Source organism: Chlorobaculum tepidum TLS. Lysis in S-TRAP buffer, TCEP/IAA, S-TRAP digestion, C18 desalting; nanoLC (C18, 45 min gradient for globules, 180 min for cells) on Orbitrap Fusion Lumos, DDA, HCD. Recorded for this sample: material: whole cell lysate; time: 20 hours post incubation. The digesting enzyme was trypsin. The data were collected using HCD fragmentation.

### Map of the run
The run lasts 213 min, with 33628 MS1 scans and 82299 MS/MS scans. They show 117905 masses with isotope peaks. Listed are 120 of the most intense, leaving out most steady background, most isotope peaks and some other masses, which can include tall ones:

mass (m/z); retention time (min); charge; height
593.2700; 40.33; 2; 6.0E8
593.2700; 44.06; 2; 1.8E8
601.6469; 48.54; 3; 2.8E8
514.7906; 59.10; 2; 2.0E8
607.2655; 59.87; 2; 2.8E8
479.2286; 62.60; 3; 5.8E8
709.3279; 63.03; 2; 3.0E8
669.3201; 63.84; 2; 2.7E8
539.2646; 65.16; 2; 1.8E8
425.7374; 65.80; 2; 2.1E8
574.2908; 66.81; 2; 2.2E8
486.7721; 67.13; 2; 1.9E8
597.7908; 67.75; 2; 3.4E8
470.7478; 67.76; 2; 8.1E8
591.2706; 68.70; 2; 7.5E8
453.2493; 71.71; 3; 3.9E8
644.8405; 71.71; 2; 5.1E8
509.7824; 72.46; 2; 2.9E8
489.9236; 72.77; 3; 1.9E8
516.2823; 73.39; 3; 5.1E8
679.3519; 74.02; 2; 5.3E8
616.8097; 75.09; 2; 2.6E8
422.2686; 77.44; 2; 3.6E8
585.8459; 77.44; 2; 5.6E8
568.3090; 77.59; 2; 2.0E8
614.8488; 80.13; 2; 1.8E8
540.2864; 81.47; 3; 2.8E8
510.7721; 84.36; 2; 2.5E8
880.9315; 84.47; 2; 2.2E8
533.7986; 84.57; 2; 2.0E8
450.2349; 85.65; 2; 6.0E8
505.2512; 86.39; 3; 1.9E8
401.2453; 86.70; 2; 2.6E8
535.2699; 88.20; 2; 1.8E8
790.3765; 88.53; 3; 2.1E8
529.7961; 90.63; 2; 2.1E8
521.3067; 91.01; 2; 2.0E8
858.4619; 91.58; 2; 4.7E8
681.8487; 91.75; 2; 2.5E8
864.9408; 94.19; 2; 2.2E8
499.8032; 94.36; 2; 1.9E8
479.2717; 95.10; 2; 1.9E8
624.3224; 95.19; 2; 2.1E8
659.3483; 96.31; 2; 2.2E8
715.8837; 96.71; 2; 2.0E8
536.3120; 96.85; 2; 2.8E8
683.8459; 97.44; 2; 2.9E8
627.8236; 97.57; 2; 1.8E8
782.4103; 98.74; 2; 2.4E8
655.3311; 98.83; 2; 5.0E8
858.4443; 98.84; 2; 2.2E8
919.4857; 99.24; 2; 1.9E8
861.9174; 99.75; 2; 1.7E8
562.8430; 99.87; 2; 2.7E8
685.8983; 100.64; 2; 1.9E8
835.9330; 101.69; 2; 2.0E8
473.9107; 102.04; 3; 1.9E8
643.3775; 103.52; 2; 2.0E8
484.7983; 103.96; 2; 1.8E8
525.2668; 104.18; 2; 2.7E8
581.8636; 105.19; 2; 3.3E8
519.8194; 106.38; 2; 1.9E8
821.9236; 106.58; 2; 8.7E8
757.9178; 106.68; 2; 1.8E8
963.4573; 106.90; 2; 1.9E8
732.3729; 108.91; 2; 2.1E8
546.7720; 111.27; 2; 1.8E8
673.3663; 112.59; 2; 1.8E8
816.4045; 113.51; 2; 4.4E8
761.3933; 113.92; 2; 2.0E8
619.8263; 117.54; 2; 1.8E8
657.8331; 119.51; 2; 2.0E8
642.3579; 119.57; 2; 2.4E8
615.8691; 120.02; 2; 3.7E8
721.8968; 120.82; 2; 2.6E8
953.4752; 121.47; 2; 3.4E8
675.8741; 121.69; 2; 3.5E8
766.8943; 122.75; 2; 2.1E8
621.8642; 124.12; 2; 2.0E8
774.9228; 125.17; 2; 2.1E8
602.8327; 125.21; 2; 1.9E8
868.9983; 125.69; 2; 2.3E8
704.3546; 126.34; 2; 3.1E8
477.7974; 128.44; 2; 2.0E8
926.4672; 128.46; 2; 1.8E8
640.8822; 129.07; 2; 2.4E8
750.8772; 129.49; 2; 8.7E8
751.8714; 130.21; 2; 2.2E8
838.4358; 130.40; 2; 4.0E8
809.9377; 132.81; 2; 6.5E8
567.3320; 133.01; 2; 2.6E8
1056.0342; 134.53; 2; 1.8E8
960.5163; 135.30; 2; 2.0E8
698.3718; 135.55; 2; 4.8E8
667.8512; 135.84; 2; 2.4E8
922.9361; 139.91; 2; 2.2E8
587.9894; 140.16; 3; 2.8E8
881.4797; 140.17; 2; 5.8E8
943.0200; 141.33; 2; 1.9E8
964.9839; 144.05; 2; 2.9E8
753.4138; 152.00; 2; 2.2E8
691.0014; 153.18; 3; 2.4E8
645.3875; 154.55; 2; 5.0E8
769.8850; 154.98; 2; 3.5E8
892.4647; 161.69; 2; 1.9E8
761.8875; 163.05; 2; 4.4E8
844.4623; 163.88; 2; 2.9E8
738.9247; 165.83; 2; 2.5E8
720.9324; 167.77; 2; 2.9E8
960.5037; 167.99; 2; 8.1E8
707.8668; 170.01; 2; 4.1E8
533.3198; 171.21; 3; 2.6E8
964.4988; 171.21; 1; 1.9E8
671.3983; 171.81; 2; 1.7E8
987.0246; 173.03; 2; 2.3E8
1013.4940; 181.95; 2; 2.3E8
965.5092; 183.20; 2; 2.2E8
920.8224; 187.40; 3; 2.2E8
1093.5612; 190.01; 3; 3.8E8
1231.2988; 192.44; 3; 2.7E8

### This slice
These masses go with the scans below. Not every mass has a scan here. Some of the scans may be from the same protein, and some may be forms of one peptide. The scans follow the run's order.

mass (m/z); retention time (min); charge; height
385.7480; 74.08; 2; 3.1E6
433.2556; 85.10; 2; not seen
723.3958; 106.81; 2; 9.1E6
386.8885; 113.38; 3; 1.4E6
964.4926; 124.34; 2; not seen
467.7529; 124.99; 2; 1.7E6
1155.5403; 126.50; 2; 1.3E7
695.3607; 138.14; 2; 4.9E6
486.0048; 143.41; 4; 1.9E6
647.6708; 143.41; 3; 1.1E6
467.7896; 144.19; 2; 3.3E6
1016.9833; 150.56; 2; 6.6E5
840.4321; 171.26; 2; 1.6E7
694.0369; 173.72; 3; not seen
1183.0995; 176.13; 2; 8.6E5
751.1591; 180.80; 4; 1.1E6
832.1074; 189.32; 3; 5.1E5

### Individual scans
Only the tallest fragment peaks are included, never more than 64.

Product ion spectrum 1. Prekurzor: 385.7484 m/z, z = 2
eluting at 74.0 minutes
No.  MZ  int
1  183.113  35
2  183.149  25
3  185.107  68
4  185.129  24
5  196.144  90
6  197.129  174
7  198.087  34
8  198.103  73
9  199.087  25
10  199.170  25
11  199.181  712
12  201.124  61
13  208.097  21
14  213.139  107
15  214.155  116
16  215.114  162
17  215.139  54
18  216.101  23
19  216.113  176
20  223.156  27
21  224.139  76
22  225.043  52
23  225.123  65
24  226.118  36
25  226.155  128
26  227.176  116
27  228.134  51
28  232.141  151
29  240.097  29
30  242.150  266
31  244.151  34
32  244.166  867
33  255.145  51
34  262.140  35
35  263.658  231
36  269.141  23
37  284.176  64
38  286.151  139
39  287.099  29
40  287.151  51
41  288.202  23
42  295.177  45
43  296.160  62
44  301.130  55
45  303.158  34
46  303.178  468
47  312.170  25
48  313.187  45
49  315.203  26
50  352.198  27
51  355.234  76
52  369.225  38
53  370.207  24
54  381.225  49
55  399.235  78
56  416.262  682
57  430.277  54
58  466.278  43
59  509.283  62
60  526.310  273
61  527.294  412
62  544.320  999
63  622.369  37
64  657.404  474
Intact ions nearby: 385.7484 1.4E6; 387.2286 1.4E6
Interpreted peaks: 232.14 -> y2 +GR; 303.18 -> y3 +A; 416.26 -> y4 +L; 544.32 -> y5 +Q; 657.40 -> y6 +L; 227.18 -> b2 +IL; 355.23 -> b3 +Q; 215.11 -> y2-NH3; 286.15 -> y3-NH3; 399.24 -> y4-NH3; 527.29 -> y5-NH3; 199.18 -> a2; 185.13 -> internal LA; 214.16 -> internal LQ-CO; 242.15 -> internal LQ; 313.19 -> internal QLA; 370.21 -> internal QLAG
Sequences that fit:
1. ILQLAGR (firm)
From: Mannose-1-phosphate guanylyltransferase, putative (CT2056, Q8KAU6)

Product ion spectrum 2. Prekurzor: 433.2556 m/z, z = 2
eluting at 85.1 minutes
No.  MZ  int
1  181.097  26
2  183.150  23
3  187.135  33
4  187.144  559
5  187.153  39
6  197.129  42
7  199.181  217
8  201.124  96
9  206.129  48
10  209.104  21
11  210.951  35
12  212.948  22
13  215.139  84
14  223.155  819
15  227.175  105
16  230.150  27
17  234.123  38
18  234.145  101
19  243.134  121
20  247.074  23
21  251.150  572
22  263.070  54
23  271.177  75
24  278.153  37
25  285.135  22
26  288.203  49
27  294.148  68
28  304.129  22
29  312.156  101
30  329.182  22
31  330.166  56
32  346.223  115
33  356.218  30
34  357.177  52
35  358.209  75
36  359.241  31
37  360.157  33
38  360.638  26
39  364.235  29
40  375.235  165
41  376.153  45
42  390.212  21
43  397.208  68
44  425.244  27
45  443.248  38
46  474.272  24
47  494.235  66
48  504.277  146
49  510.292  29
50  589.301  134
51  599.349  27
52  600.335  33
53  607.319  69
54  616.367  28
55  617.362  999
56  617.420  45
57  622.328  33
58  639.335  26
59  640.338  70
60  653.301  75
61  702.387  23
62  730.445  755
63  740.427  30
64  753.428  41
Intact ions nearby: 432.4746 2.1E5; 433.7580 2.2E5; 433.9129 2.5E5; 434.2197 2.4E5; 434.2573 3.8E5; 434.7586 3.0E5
Interpreted peaks: 234.15 -> y2 +SK; 397.21 -> y3 +Y; 510.29 -> y4 +I; 639.34 -> y5 +E; 227.18 -> b2 +LL; 356.22 -> b3 +E; 199.18 -> a2
Sequences that fit:
1. LLEIYSK (good)
From: site-specific DNA-methyltransferase (cytosine-N(4)-specific) (CT1913, Q8KB76)

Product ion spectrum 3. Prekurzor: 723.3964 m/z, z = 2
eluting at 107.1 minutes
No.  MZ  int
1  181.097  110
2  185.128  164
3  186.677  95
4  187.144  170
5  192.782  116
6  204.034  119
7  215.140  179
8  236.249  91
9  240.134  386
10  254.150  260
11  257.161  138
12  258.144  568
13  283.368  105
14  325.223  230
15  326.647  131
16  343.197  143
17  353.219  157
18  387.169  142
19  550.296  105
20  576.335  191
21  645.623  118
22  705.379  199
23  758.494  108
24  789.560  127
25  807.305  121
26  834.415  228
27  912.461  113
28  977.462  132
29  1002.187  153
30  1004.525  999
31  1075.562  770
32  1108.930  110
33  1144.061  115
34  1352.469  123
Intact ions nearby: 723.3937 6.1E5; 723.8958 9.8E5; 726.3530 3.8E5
Interpreted peaks: 576.34 -> y5; 705.38 -> y6 +E; 834.42 -> y7 +E; 1004.53 -> y9 +GL; 1075.56 -> y10 +A; 258.14 -> b3 +VGT; 257.16 -> y2-H2O; 240.13 -> b3-H2O; 353.22 -> b4-H2O; 185.13 -> internal LA; 187.14 -> internal TL-CO; 215.14 -> internal TL; 343.20 -> internal TLQ
Sequences that fit:
1. VGTLAGLEESTLQK (good)
From: Phosphoserine phosphatase (serB, Q8KFZ7)

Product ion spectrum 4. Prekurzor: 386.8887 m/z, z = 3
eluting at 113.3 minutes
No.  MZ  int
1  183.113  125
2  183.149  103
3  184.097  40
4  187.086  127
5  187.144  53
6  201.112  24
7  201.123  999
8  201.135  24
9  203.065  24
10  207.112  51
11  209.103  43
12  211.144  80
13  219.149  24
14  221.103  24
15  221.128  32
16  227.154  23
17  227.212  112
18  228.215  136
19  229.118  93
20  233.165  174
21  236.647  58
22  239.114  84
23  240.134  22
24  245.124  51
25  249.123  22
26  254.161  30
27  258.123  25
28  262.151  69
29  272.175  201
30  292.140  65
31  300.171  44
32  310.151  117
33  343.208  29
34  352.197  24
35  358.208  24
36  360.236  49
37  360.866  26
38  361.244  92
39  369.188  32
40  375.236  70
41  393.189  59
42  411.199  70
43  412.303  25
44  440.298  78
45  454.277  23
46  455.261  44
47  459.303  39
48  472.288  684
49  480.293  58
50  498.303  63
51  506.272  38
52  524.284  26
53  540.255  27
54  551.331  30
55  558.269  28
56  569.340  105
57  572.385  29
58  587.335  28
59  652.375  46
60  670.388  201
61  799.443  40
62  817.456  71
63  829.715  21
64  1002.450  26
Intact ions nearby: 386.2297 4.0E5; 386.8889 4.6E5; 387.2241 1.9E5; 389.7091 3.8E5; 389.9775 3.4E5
Interpreted peaks: 361.24 -> y3 +TLK; 498.30 -> y4 +H; 569.34 -> y5 +A; 670.39 -> y6 +T; 817.46 -> y7 +F; 229.12 -> b2 +DL; 480.29 -> y4-H2O; 551.33 -> y5-H2O; 652.38 -> y6-H2O; 799.44 -> y7-H2O; 201.12 -> a2; 292.14 -> internal TAH-H2O; 310.15 -> internal TAH; 352.20 -> internal HTL; 411.20 -> internal TAHT
Sequences that fit:
1. DLLFTAHTLK (firm)
From: Phosphoserine phosphatase (serB, Q8KFZ7)

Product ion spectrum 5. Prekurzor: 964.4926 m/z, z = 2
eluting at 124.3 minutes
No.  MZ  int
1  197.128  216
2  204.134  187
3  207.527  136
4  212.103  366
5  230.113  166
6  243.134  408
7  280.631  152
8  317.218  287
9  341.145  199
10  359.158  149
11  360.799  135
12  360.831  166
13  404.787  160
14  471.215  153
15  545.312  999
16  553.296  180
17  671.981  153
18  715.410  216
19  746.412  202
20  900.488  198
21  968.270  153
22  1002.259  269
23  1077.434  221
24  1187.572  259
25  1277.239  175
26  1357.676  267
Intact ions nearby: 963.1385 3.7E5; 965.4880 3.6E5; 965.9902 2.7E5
Interpreted peaks: 204.13 -> y2 +GK; 317.22 -> y3 +L; 545.31 -> y5 +PM; 1187.57 -> y12; 1357.68 -> y14 +AV; 243.13 -> b2 +LE; 553.30 -> b5-H2O; 212.10 -> internal QT-H2O; 230.11 -> internal QT; 341.15 -> internal EQT-H2O; 359.16 -> internal EQT
Sequences that fit:
1. LEQTVAVGDGANDLPMLGK (good)
From: Phosphoserine phosphatase (serB, Q8KFZ7)

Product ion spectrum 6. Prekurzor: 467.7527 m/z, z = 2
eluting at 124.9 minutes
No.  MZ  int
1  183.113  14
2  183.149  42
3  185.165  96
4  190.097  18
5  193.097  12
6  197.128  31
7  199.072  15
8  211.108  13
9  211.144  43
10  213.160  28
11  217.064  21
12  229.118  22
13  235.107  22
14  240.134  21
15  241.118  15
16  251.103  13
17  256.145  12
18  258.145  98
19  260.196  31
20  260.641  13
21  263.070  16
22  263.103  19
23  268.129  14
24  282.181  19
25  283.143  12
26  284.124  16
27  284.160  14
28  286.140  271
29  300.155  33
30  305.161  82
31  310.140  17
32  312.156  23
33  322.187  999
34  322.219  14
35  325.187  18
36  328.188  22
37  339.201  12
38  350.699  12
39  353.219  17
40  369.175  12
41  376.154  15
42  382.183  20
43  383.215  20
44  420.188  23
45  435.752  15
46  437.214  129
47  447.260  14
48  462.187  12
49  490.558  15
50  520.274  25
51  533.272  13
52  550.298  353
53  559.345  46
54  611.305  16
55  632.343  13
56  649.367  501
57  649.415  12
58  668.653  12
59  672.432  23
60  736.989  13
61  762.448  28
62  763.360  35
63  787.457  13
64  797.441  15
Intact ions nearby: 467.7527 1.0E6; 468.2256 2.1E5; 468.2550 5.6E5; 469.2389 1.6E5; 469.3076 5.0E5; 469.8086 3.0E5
Interpreted peaks: 322.19 -> y2 +FR; 437.21 -> y3 +D; 550.30 -> y4 +L; 649.37 -> y5 +V; 325.19 -> y5 2+; 762.45 -> y6 +L; 286.14 -> b3 +DGL; 305.16 -> y2-NH3; 420.19 -> y3-NH3; 533.27 -> y4-NH3; 632.34 -> y5-NH3; 268.13 -> b3-H2O; 258.15 -> a3; 185.17 -> internal LV-CO; 213.16 -> internal LV; 229.12 -> internal LD; 235.11 -> internal DF-CO; 263.10 -> internal DF; 328.19 -> internal VLD
Sequences that fit:
1. DGLVLDFR (firm)
From: Mannose-1-phosphate guanylyltransferase, putative (CT2056, Q8KAU6)

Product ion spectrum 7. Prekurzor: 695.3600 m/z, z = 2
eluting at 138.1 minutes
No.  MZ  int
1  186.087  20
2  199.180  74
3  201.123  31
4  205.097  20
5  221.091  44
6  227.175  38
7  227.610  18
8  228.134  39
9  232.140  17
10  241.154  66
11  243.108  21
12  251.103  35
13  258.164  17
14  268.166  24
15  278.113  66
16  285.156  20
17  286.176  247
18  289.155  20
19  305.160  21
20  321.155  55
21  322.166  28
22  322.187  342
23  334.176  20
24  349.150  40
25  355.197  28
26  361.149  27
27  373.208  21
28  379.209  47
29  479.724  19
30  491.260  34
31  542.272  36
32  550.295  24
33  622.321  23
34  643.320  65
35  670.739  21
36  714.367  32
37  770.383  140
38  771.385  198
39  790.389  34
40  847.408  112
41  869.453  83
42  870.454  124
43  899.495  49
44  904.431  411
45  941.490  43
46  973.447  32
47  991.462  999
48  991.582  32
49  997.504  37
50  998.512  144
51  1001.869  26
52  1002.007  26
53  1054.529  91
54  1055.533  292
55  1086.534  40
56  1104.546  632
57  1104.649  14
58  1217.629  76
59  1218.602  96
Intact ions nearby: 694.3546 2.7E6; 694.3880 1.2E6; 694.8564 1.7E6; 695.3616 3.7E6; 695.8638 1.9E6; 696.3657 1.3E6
Interpreted peaks: 232.14 -> y2 +GR; 379.21 -> y3 +F; 542.27 -> y4 +Y; 643.32 -> y5 +T; 790.39 -> y6 +F; 847.41 -> y7 +G; 904.43 -> y8 +G; 991.46 -> y9 +S; 1104.55 -> y10 +L; 1217.63 -> y11 +I; 286.18 -> b3 +TAI; 973.45 -> y9-H2O; 1086.53 -> y10-H2O; 268.17 -> b3-H2O; 199.18 -> internal IL-CO; 201.12 -> internal LS; 205.10 -> internal GF; 227.18 -> internal IL; 349.15 -> internal SGGF
Sequences that fit:
1. TAILSGGFTYFGR (firm)
From: Phosphoserine phosphatase (serB, Q8KFZ7)
Looks chimeric with: GLYGGAVGYLDFR [z=2] - 322.19 -> y2; 334.18 -> b3; 550.30 -> y4; 770.38 -> y6; 869.45 -> y7; 997.50 -> y9; 1054.53 -> y10

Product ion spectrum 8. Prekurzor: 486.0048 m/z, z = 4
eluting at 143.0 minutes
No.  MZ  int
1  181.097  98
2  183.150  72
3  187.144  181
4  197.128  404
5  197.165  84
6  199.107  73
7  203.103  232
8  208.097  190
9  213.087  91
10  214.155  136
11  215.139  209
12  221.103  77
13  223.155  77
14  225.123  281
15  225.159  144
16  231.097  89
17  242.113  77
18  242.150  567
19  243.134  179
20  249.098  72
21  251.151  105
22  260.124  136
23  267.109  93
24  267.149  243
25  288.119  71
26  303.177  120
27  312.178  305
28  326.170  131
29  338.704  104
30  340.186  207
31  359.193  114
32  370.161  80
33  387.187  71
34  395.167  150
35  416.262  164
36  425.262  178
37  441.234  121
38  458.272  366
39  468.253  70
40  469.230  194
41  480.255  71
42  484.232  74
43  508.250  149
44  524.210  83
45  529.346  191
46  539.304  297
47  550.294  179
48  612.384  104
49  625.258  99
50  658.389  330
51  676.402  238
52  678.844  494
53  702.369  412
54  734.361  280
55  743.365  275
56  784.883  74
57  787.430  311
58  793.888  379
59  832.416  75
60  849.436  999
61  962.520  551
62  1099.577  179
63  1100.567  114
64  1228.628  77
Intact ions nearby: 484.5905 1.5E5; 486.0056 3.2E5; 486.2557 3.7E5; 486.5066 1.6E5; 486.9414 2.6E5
Interpreted peaks: 312.18 -> y2 +HR; 425.26 -> y3 +L; 539.30 -> y4 +N; 702.37 -> y5 +Y; 849.44 -> y6 +F; 962.52 -> y7 +L; 1099.58 -> y8 +H; 550.29 -> y8 2+; 1228.63 -> y9 +E; 678.84 -> y11 2+ +GA; 743.37 -> y12 2+ +E; 793.89 -> y13 2+ +T; 242.15 -> b2 +LQ; 832.42 -> y6-NH3; 734.36 -> y12-H2O 2+; 784.88 -> y13-H2O 2+; 225.12 -> b2-NH3; 214.16 -> a2; 187.14 -> internal LT-CO; 197.13 -> internal LT-H2O; 203.10 -> internal TE-CO; 213.09 -> internal TE-H2O; 215.14 -> internal LT; 223.16 -> internal HL-CO; 231.10 -> internal TE; 249.10 -> internal EH-H2O; 251.15 -> internal HL; 267.11 -> internal EH; 288.12 -> internal TEG; 395.17 -> internal GAEH
Sequences that fit:
1. LQLTEGAEHLFYNLHR (firm)
From: Phosphoserine phosphatase (serB, Q8KFZ7)

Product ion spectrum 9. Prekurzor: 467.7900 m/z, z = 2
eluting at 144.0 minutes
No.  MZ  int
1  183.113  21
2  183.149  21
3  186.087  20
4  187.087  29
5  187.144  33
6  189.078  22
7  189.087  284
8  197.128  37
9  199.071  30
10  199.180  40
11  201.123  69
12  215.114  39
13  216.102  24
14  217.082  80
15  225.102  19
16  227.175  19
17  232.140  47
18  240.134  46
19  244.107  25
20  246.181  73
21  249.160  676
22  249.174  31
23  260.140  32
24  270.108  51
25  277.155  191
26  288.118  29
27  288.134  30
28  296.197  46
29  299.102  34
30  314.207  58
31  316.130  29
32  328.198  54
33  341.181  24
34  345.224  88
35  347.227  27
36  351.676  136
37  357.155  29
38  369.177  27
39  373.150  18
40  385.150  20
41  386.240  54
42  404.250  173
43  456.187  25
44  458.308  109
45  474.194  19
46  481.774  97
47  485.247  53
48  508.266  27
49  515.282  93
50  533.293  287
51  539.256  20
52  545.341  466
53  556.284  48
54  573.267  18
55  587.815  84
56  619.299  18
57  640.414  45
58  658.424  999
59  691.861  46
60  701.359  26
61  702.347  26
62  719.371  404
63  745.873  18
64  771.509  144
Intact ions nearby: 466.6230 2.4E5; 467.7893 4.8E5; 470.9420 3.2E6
Interpreted peaks: 232.14 -> y2 +GR; 345.22 -> y3 +L; 458.31 -> y4 +L; 545.34 -> y5 +S; 658.42 -> y6 +L; 771.51 -> y7 +L; 277.16 -> b2 +YL; 215.11 -> y2-NH3; 328.20 -> y3-NH3; 640.41 -> y6-H2O; 249.16 -> a2; 183.11 -> internal LS-H2O; 199.18 -> internal LL-CO; 201.12 -> internal LS; 227.18 -> internal LL; 296.20 -> internal LLS-H2O; 314.21 -> internal LLS
Sequences that fit:
1. YLLSLLGR (firm)
From: Phosphoserine phosphatase (serB, Q8KFZ7)

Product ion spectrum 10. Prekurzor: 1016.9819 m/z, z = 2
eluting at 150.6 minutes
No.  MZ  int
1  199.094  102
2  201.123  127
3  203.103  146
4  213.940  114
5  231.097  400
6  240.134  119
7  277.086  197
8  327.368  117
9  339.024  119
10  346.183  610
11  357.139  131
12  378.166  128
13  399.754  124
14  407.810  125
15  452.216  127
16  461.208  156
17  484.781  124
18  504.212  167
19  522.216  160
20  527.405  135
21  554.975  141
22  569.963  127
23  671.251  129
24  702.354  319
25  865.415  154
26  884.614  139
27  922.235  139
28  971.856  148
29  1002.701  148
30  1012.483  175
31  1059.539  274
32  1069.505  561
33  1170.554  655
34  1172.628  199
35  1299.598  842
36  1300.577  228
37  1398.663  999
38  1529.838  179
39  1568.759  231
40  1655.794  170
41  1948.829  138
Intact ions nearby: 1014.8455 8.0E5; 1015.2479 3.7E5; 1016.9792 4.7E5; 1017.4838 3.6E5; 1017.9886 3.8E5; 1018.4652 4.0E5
Interpreted peaks: 346.18 -> y3 +NGR; 461.21 -> y4 +D; 702.35 -> y7 +GLA; 865.42 -> y8 +Y; 1012.48 -> y9 +F; 1069.51 -> y10 +G; 1170.55 -> y11 +T; 1299.60 -> y12 +E; 1398.66 -> y13 +V; 1568.76 -> y15 +GI; 1655.79 -> y16 +S; 231.10 -> b2 +TE; 378.17 -> b3 +F; 522.22 -> b5 +SG; 504.21 -> b5-H2O; 203.10 -> a2
Sequences that fit:
1. TEFSGIVETGFYGLADNGR (firm)
From: Mannose-1-phosphate guanylyltransferase, putative (CT2056, Q8KAU6)

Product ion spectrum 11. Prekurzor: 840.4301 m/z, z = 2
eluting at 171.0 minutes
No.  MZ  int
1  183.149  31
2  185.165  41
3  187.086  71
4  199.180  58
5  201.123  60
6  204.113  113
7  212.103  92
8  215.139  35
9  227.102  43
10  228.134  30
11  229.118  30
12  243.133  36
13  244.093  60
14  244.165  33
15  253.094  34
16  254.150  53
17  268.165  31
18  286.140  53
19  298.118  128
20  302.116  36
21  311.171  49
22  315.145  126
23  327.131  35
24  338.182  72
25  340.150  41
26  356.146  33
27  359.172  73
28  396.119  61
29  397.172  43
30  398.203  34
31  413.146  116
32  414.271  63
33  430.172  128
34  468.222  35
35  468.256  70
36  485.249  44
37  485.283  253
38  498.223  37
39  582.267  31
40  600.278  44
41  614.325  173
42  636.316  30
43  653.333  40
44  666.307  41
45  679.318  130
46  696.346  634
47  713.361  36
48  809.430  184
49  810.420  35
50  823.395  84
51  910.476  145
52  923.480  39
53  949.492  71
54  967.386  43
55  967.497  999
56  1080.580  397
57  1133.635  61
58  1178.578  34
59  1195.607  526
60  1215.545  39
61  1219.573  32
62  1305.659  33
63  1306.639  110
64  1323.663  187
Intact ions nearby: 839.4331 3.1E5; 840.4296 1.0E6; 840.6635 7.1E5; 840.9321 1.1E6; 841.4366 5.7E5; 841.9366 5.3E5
Interpreted peaks: 338.18 -> y2 +YR; 696.35 -> y5 +PNF; 809.43 -> y6 +L; 910.48 -> y7 +T; 967.50 -> y8 +G; 1080.58 -> y9 +I; 1323.66 -> y11 +QD; 485.25 -> b4; 600.28 -> b5 +D; 713.36 -> b6 +I; 1195.61 -> b11; 679.32 -> y5-NH3; 949.49 -> y8-H2O; 1305.66 -> y11-H2O; 1306.64 -> y11-NH3; 653.33 -> y11-H2O 2+; 468.22 -> b4-NH3; 582.27 -> b5-H2O; 1178.58 -> b11-NH3; 201.12 -> internal DI-CO; 212.10 -> internal PN; 215.14 -> internal TL; 229.12 -> internal DI; 244.09 -> internal QD; 286.14 -> internal DIG; 315.15 -> internal WQ; 359.17 -> internal PNF; 430.17 -> internal WQD
Sequences that fit:
1. GLWQDIGTLPNFYR (firm)
From: Mannose-1-phosphate guanylyltransferase, putative (CT2056, Q8KAU6)

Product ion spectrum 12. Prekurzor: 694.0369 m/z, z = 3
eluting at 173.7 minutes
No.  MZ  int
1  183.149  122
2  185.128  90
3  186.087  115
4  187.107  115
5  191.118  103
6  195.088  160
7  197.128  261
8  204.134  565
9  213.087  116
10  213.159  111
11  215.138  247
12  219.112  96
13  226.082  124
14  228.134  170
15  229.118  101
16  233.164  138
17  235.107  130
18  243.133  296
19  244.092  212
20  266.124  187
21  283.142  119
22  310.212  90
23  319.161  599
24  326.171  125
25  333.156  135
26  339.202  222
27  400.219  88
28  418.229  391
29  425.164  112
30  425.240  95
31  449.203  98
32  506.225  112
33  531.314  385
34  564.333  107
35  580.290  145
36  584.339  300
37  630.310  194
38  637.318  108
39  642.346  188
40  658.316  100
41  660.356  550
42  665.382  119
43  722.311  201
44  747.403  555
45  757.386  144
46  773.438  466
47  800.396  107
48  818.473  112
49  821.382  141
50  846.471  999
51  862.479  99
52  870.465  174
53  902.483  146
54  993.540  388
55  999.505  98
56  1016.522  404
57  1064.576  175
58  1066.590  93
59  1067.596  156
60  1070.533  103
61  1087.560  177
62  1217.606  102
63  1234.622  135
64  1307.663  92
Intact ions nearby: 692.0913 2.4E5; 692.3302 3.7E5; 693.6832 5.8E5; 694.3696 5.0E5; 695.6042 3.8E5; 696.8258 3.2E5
Interpreted peaks: 204.13 -> y2 +GK; 319.16 -> y3 +D; 418.23 -> y4 +V; 531.31 -> y5 +I; 660.36 -> y6 +E; 773.44 -> y7 +L; 902.48 -> y8 +E; 1016.52 -> y9 +N; 1087.56 -> y10 +A; 1234.62 -> y11 +F; 584.34 -> b5; 747.40 -> b6 +Y; 846.47 -> b7 +V; 993.54 -> b8 +F; 1064.58 -> b9 +A; 1307.66 -> b11 +NE; 187.11 -> y2-NH3; 400.22 -> y4-H2O; 642.35 -> y6-H2O; 999.51 -> y9-NH3; 1070.53 -> y10-NH3; 1217.61 -> y11-NH3; 339.20 -> b3-NH3; 818.47 -> a7; 186.09 -> internal AN; 191.12 -> internal FA-CO; 213.16 -> internal IV; 215.14 -> internal EL-CO; 219.11 -> internal FA; 226.08 -> internal NE-H2O; 228.13 -> internal LN; 229.12 -> internal ID; 243.13 -> internal EL; 244.09 -> internal NE; 333.16 -> internal FAN; 506.23 -> internal NIDY
Sequences that fit:
1. KLNIDYVFANELEIVDGK (firm)
From: Phosphoserine phosphatase (serB, Q8KFZ7)

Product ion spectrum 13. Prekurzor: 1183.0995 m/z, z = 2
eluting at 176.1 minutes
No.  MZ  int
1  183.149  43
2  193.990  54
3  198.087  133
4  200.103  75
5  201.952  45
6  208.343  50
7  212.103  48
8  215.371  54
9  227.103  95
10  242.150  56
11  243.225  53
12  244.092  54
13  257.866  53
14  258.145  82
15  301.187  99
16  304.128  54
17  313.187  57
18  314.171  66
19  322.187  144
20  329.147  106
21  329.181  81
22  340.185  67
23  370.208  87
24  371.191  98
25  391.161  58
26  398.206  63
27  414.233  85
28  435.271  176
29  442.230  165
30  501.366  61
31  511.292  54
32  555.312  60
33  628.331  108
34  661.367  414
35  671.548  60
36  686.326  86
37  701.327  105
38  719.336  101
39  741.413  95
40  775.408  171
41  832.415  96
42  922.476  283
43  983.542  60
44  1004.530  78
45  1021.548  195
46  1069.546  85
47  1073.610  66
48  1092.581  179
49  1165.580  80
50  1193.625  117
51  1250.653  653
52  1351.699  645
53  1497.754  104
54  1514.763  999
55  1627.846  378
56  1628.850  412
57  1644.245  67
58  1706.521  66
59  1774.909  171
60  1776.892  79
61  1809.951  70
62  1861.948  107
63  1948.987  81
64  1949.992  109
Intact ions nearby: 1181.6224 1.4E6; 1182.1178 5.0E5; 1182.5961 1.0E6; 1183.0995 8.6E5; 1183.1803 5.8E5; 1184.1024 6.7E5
Interpreted peaks: 322.19 -> y2 +FR; 435.27 -> y3 +I; 661.37 -> y5 +PE; 775.41 -> y6 +N; 922.48 -> y7 +F; 1021.55 -> y8 +V; 1092.58 -> y9 +A; 1193.63 -> y10 +T; 1250.65 -> y11 +G; 1351.70 -> y12 +T; 1514.76 -> y13 +Y; 1627.85 -> y14 +I; 1774.91 -> y15 +F; 1861.95 -> y16 +S; 1948.99 -> y17 +S; 329.18 -> b4; 198.09 -> b3-H2O; 398.21 -> b5-H2O; 719.34 -> b8-H2O; 832.42 -> b9-H2O; 301.19 -> a4; 212.10 -> internal NP; 227.10 -> internal PE; 258.15 -> internal GLS; 340.19 -> internal PEI; 1628.85 -> y14 isotope; 1949.99 -> y17 isotope
Sequences that fit:
1. GTGLSSSFIYTGTAVFNPEIFR isolated at M+1 (firm)
From: Mannose-1-phosphate guanylyltransferase, putative (CT2056, Q8KAU6)

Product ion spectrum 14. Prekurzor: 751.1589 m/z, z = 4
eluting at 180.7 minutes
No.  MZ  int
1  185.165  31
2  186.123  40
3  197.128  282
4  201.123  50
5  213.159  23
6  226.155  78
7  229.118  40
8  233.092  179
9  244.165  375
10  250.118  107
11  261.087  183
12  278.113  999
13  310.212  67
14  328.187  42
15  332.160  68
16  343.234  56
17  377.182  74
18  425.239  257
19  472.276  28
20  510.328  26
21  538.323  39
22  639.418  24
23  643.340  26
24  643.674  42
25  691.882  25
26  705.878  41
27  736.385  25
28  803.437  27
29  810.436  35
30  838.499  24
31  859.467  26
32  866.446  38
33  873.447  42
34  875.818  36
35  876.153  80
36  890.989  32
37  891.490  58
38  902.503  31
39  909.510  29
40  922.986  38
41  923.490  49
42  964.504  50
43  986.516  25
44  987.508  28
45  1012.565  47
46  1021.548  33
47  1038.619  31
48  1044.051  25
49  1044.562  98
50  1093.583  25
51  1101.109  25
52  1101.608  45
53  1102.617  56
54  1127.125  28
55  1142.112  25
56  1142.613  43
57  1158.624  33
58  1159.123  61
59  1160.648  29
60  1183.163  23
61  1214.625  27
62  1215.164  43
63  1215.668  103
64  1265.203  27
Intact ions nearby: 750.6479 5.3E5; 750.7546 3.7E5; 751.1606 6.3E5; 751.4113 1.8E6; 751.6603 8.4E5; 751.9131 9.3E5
Interpreted peaks: 244.17 -> y2 +PK; 343.23 -> y3 +V; 472.28 -> y4 +E; 902.50 -> y8; 1102.62 -> y10 +SL; 1044.56 -> y19 2+; 1101.11 -> y20 2+ +I; 1158.62 -> y21 2+ +D; 1215.16 -> y22 2+ +L; 875.82 -> y24 3+ +PV; 278.11 -> b2 +YN; 377.18 -> b3 +V; 226.16 -> y2-H2O; 838.50 -> y8-CH4SO; 1038.62 -> y10-CH4SO; 1012.57 -> y19-CH4SO 2+; 1183.16 -> y22-CH4SO 2+; 261.09 -> b2-NH3; 250.12 -> a2; 185.17 -> internal VL-CO; 197.13 -> internal VP; 201.12 -> internal LS; 213.16 -> internal VL; 229.12 -> internal LD; 310.21 -> internal PVL; 328.19 -> internal VLD; 425.24 -> internal PVLD; 538.32 -> internal PVLDI; 876.15 -> y24 3+ isotope; 1101.61 -> y20 2+ isotope; 1159.12 -> y21 2+ isotope; 1215.67 -> y22 2+ isotope
Sequences that fit:
1. YNVPVLDIGQSVIHNHLSLGM[Oxidation]LIEVPK (good)
From: Phosphoserine phosphatase (serB, Q8KFZ7)

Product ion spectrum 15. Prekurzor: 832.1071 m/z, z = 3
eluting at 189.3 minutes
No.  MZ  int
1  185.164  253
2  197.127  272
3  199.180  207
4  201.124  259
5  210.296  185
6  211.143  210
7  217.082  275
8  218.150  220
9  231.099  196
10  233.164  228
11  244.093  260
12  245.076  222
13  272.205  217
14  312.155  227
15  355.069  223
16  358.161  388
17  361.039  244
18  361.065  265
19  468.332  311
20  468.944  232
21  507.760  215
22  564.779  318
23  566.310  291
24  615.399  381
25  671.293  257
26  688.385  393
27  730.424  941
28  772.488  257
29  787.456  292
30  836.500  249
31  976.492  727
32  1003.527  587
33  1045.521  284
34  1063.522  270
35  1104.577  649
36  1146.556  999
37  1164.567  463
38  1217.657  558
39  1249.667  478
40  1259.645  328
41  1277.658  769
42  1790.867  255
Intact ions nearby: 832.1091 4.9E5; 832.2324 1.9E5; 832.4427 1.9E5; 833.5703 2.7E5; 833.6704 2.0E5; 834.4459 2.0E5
Interpreted peaks: 218.15 -> y2 +AK; 688.39 -> y6; 787.46 -> y7 +V; 1003.53 -> y9 +SE; 1104.58 -> y10 +T; 1217.66 -> y11 +I; 468.33 -> b4; 615.40 -> b5 +F; 730.42 -> b6 +D; 976.49 -> b8 +MD; 1063.52 -> b9 +S; 1164.57 -> b10 +T; 1277.66 -> b11 +L; 201.12 -> y2-NH3; 1045.52 -> b9-H2O; 1146.56 -> b10-H2O; 1259.65 -> b11-H2O; 1249.67 -> a11; 217.08 -> internal SE; 245.08 -> internal DE; 358.16 -> internal IDE
Sequences that fit:
1. RLVVFDMDSTLITSEVIDELAK (firm)
From: Phosphoserine phosphatase (serB, Q8KFZ7)

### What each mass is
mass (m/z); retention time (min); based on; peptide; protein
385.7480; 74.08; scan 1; ILQLAGR; Mannose-1-phosphate guanylyltransferase, putative (Q8KAU6)
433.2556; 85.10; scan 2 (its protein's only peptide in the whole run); LLEIYSK; site-specific DNA-methyltransferase (cytosine-N(4)-specific) (Q8KB76) (rests on one peptide)
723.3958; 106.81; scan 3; VGTLAGLEESTLQK; serB
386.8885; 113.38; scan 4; DLLFTAHTLK; serB
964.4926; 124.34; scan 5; LEQTVAVGDGANDLPMLGK; serB
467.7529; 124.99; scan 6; DGLVLDFR; Mannose-1-phosphate guanylyltransferase, putative (Q8KAU6)
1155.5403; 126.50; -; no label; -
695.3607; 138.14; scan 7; TAILSGGFTYFGR; serB
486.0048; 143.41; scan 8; LQLTEGAEHLFYNLHR; serB
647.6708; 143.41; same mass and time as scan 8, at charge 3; LQLTEGAEHLFYNLHR; serB
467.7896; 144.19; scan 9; YLLSLLGR; serB
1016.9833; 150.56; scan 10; TEFSGIVETGFYGLADNGR; Mannose-1-phosphate guanylyltransferase, putative (Q8KAU6)
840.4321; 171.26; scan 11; GLWQDIGTLPNFYR; Mannose-1-phosphate guanylyltransferase, putative (Q8KAU6)
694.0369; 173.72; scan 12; KLNIDYVFANELEIVDGK; serB
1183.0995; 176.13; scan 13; GTGLSSSFIYTGTAVFNPEIFR isolated at M+1; Mannose-1-phosphate guanylyltransferase, putative (Q8KAU6)
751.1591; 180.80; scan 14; YNVPVLDIGQSVIHNHLSLGM[Oxidation]LIEVPK; serB
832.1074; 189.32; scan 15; RLVVFDMDSTLITSEVIDELAK; serB

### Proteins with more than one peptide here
- Scans 1, 6, 10, 11 and 13: 5 peptides of Mannose-1-phosphate guanylyltransferase, putative (CT2056, Q8KAU6). These scans cover residues 148-155, 159-180, 184-202, 210-223 and 232-238 of its 309 residues.
- Scans 3, 4, 5, 7, 8, 9, 12, 14 and 15: 9 peptides of Phosphoserine phosphatase (serB, Q8KFZ7). These scans cover residues 28-54, 64-73, 98-105, 193-214, 244-257, 262-277, 282-294, 299-316 and 346-364 of its 407 residues.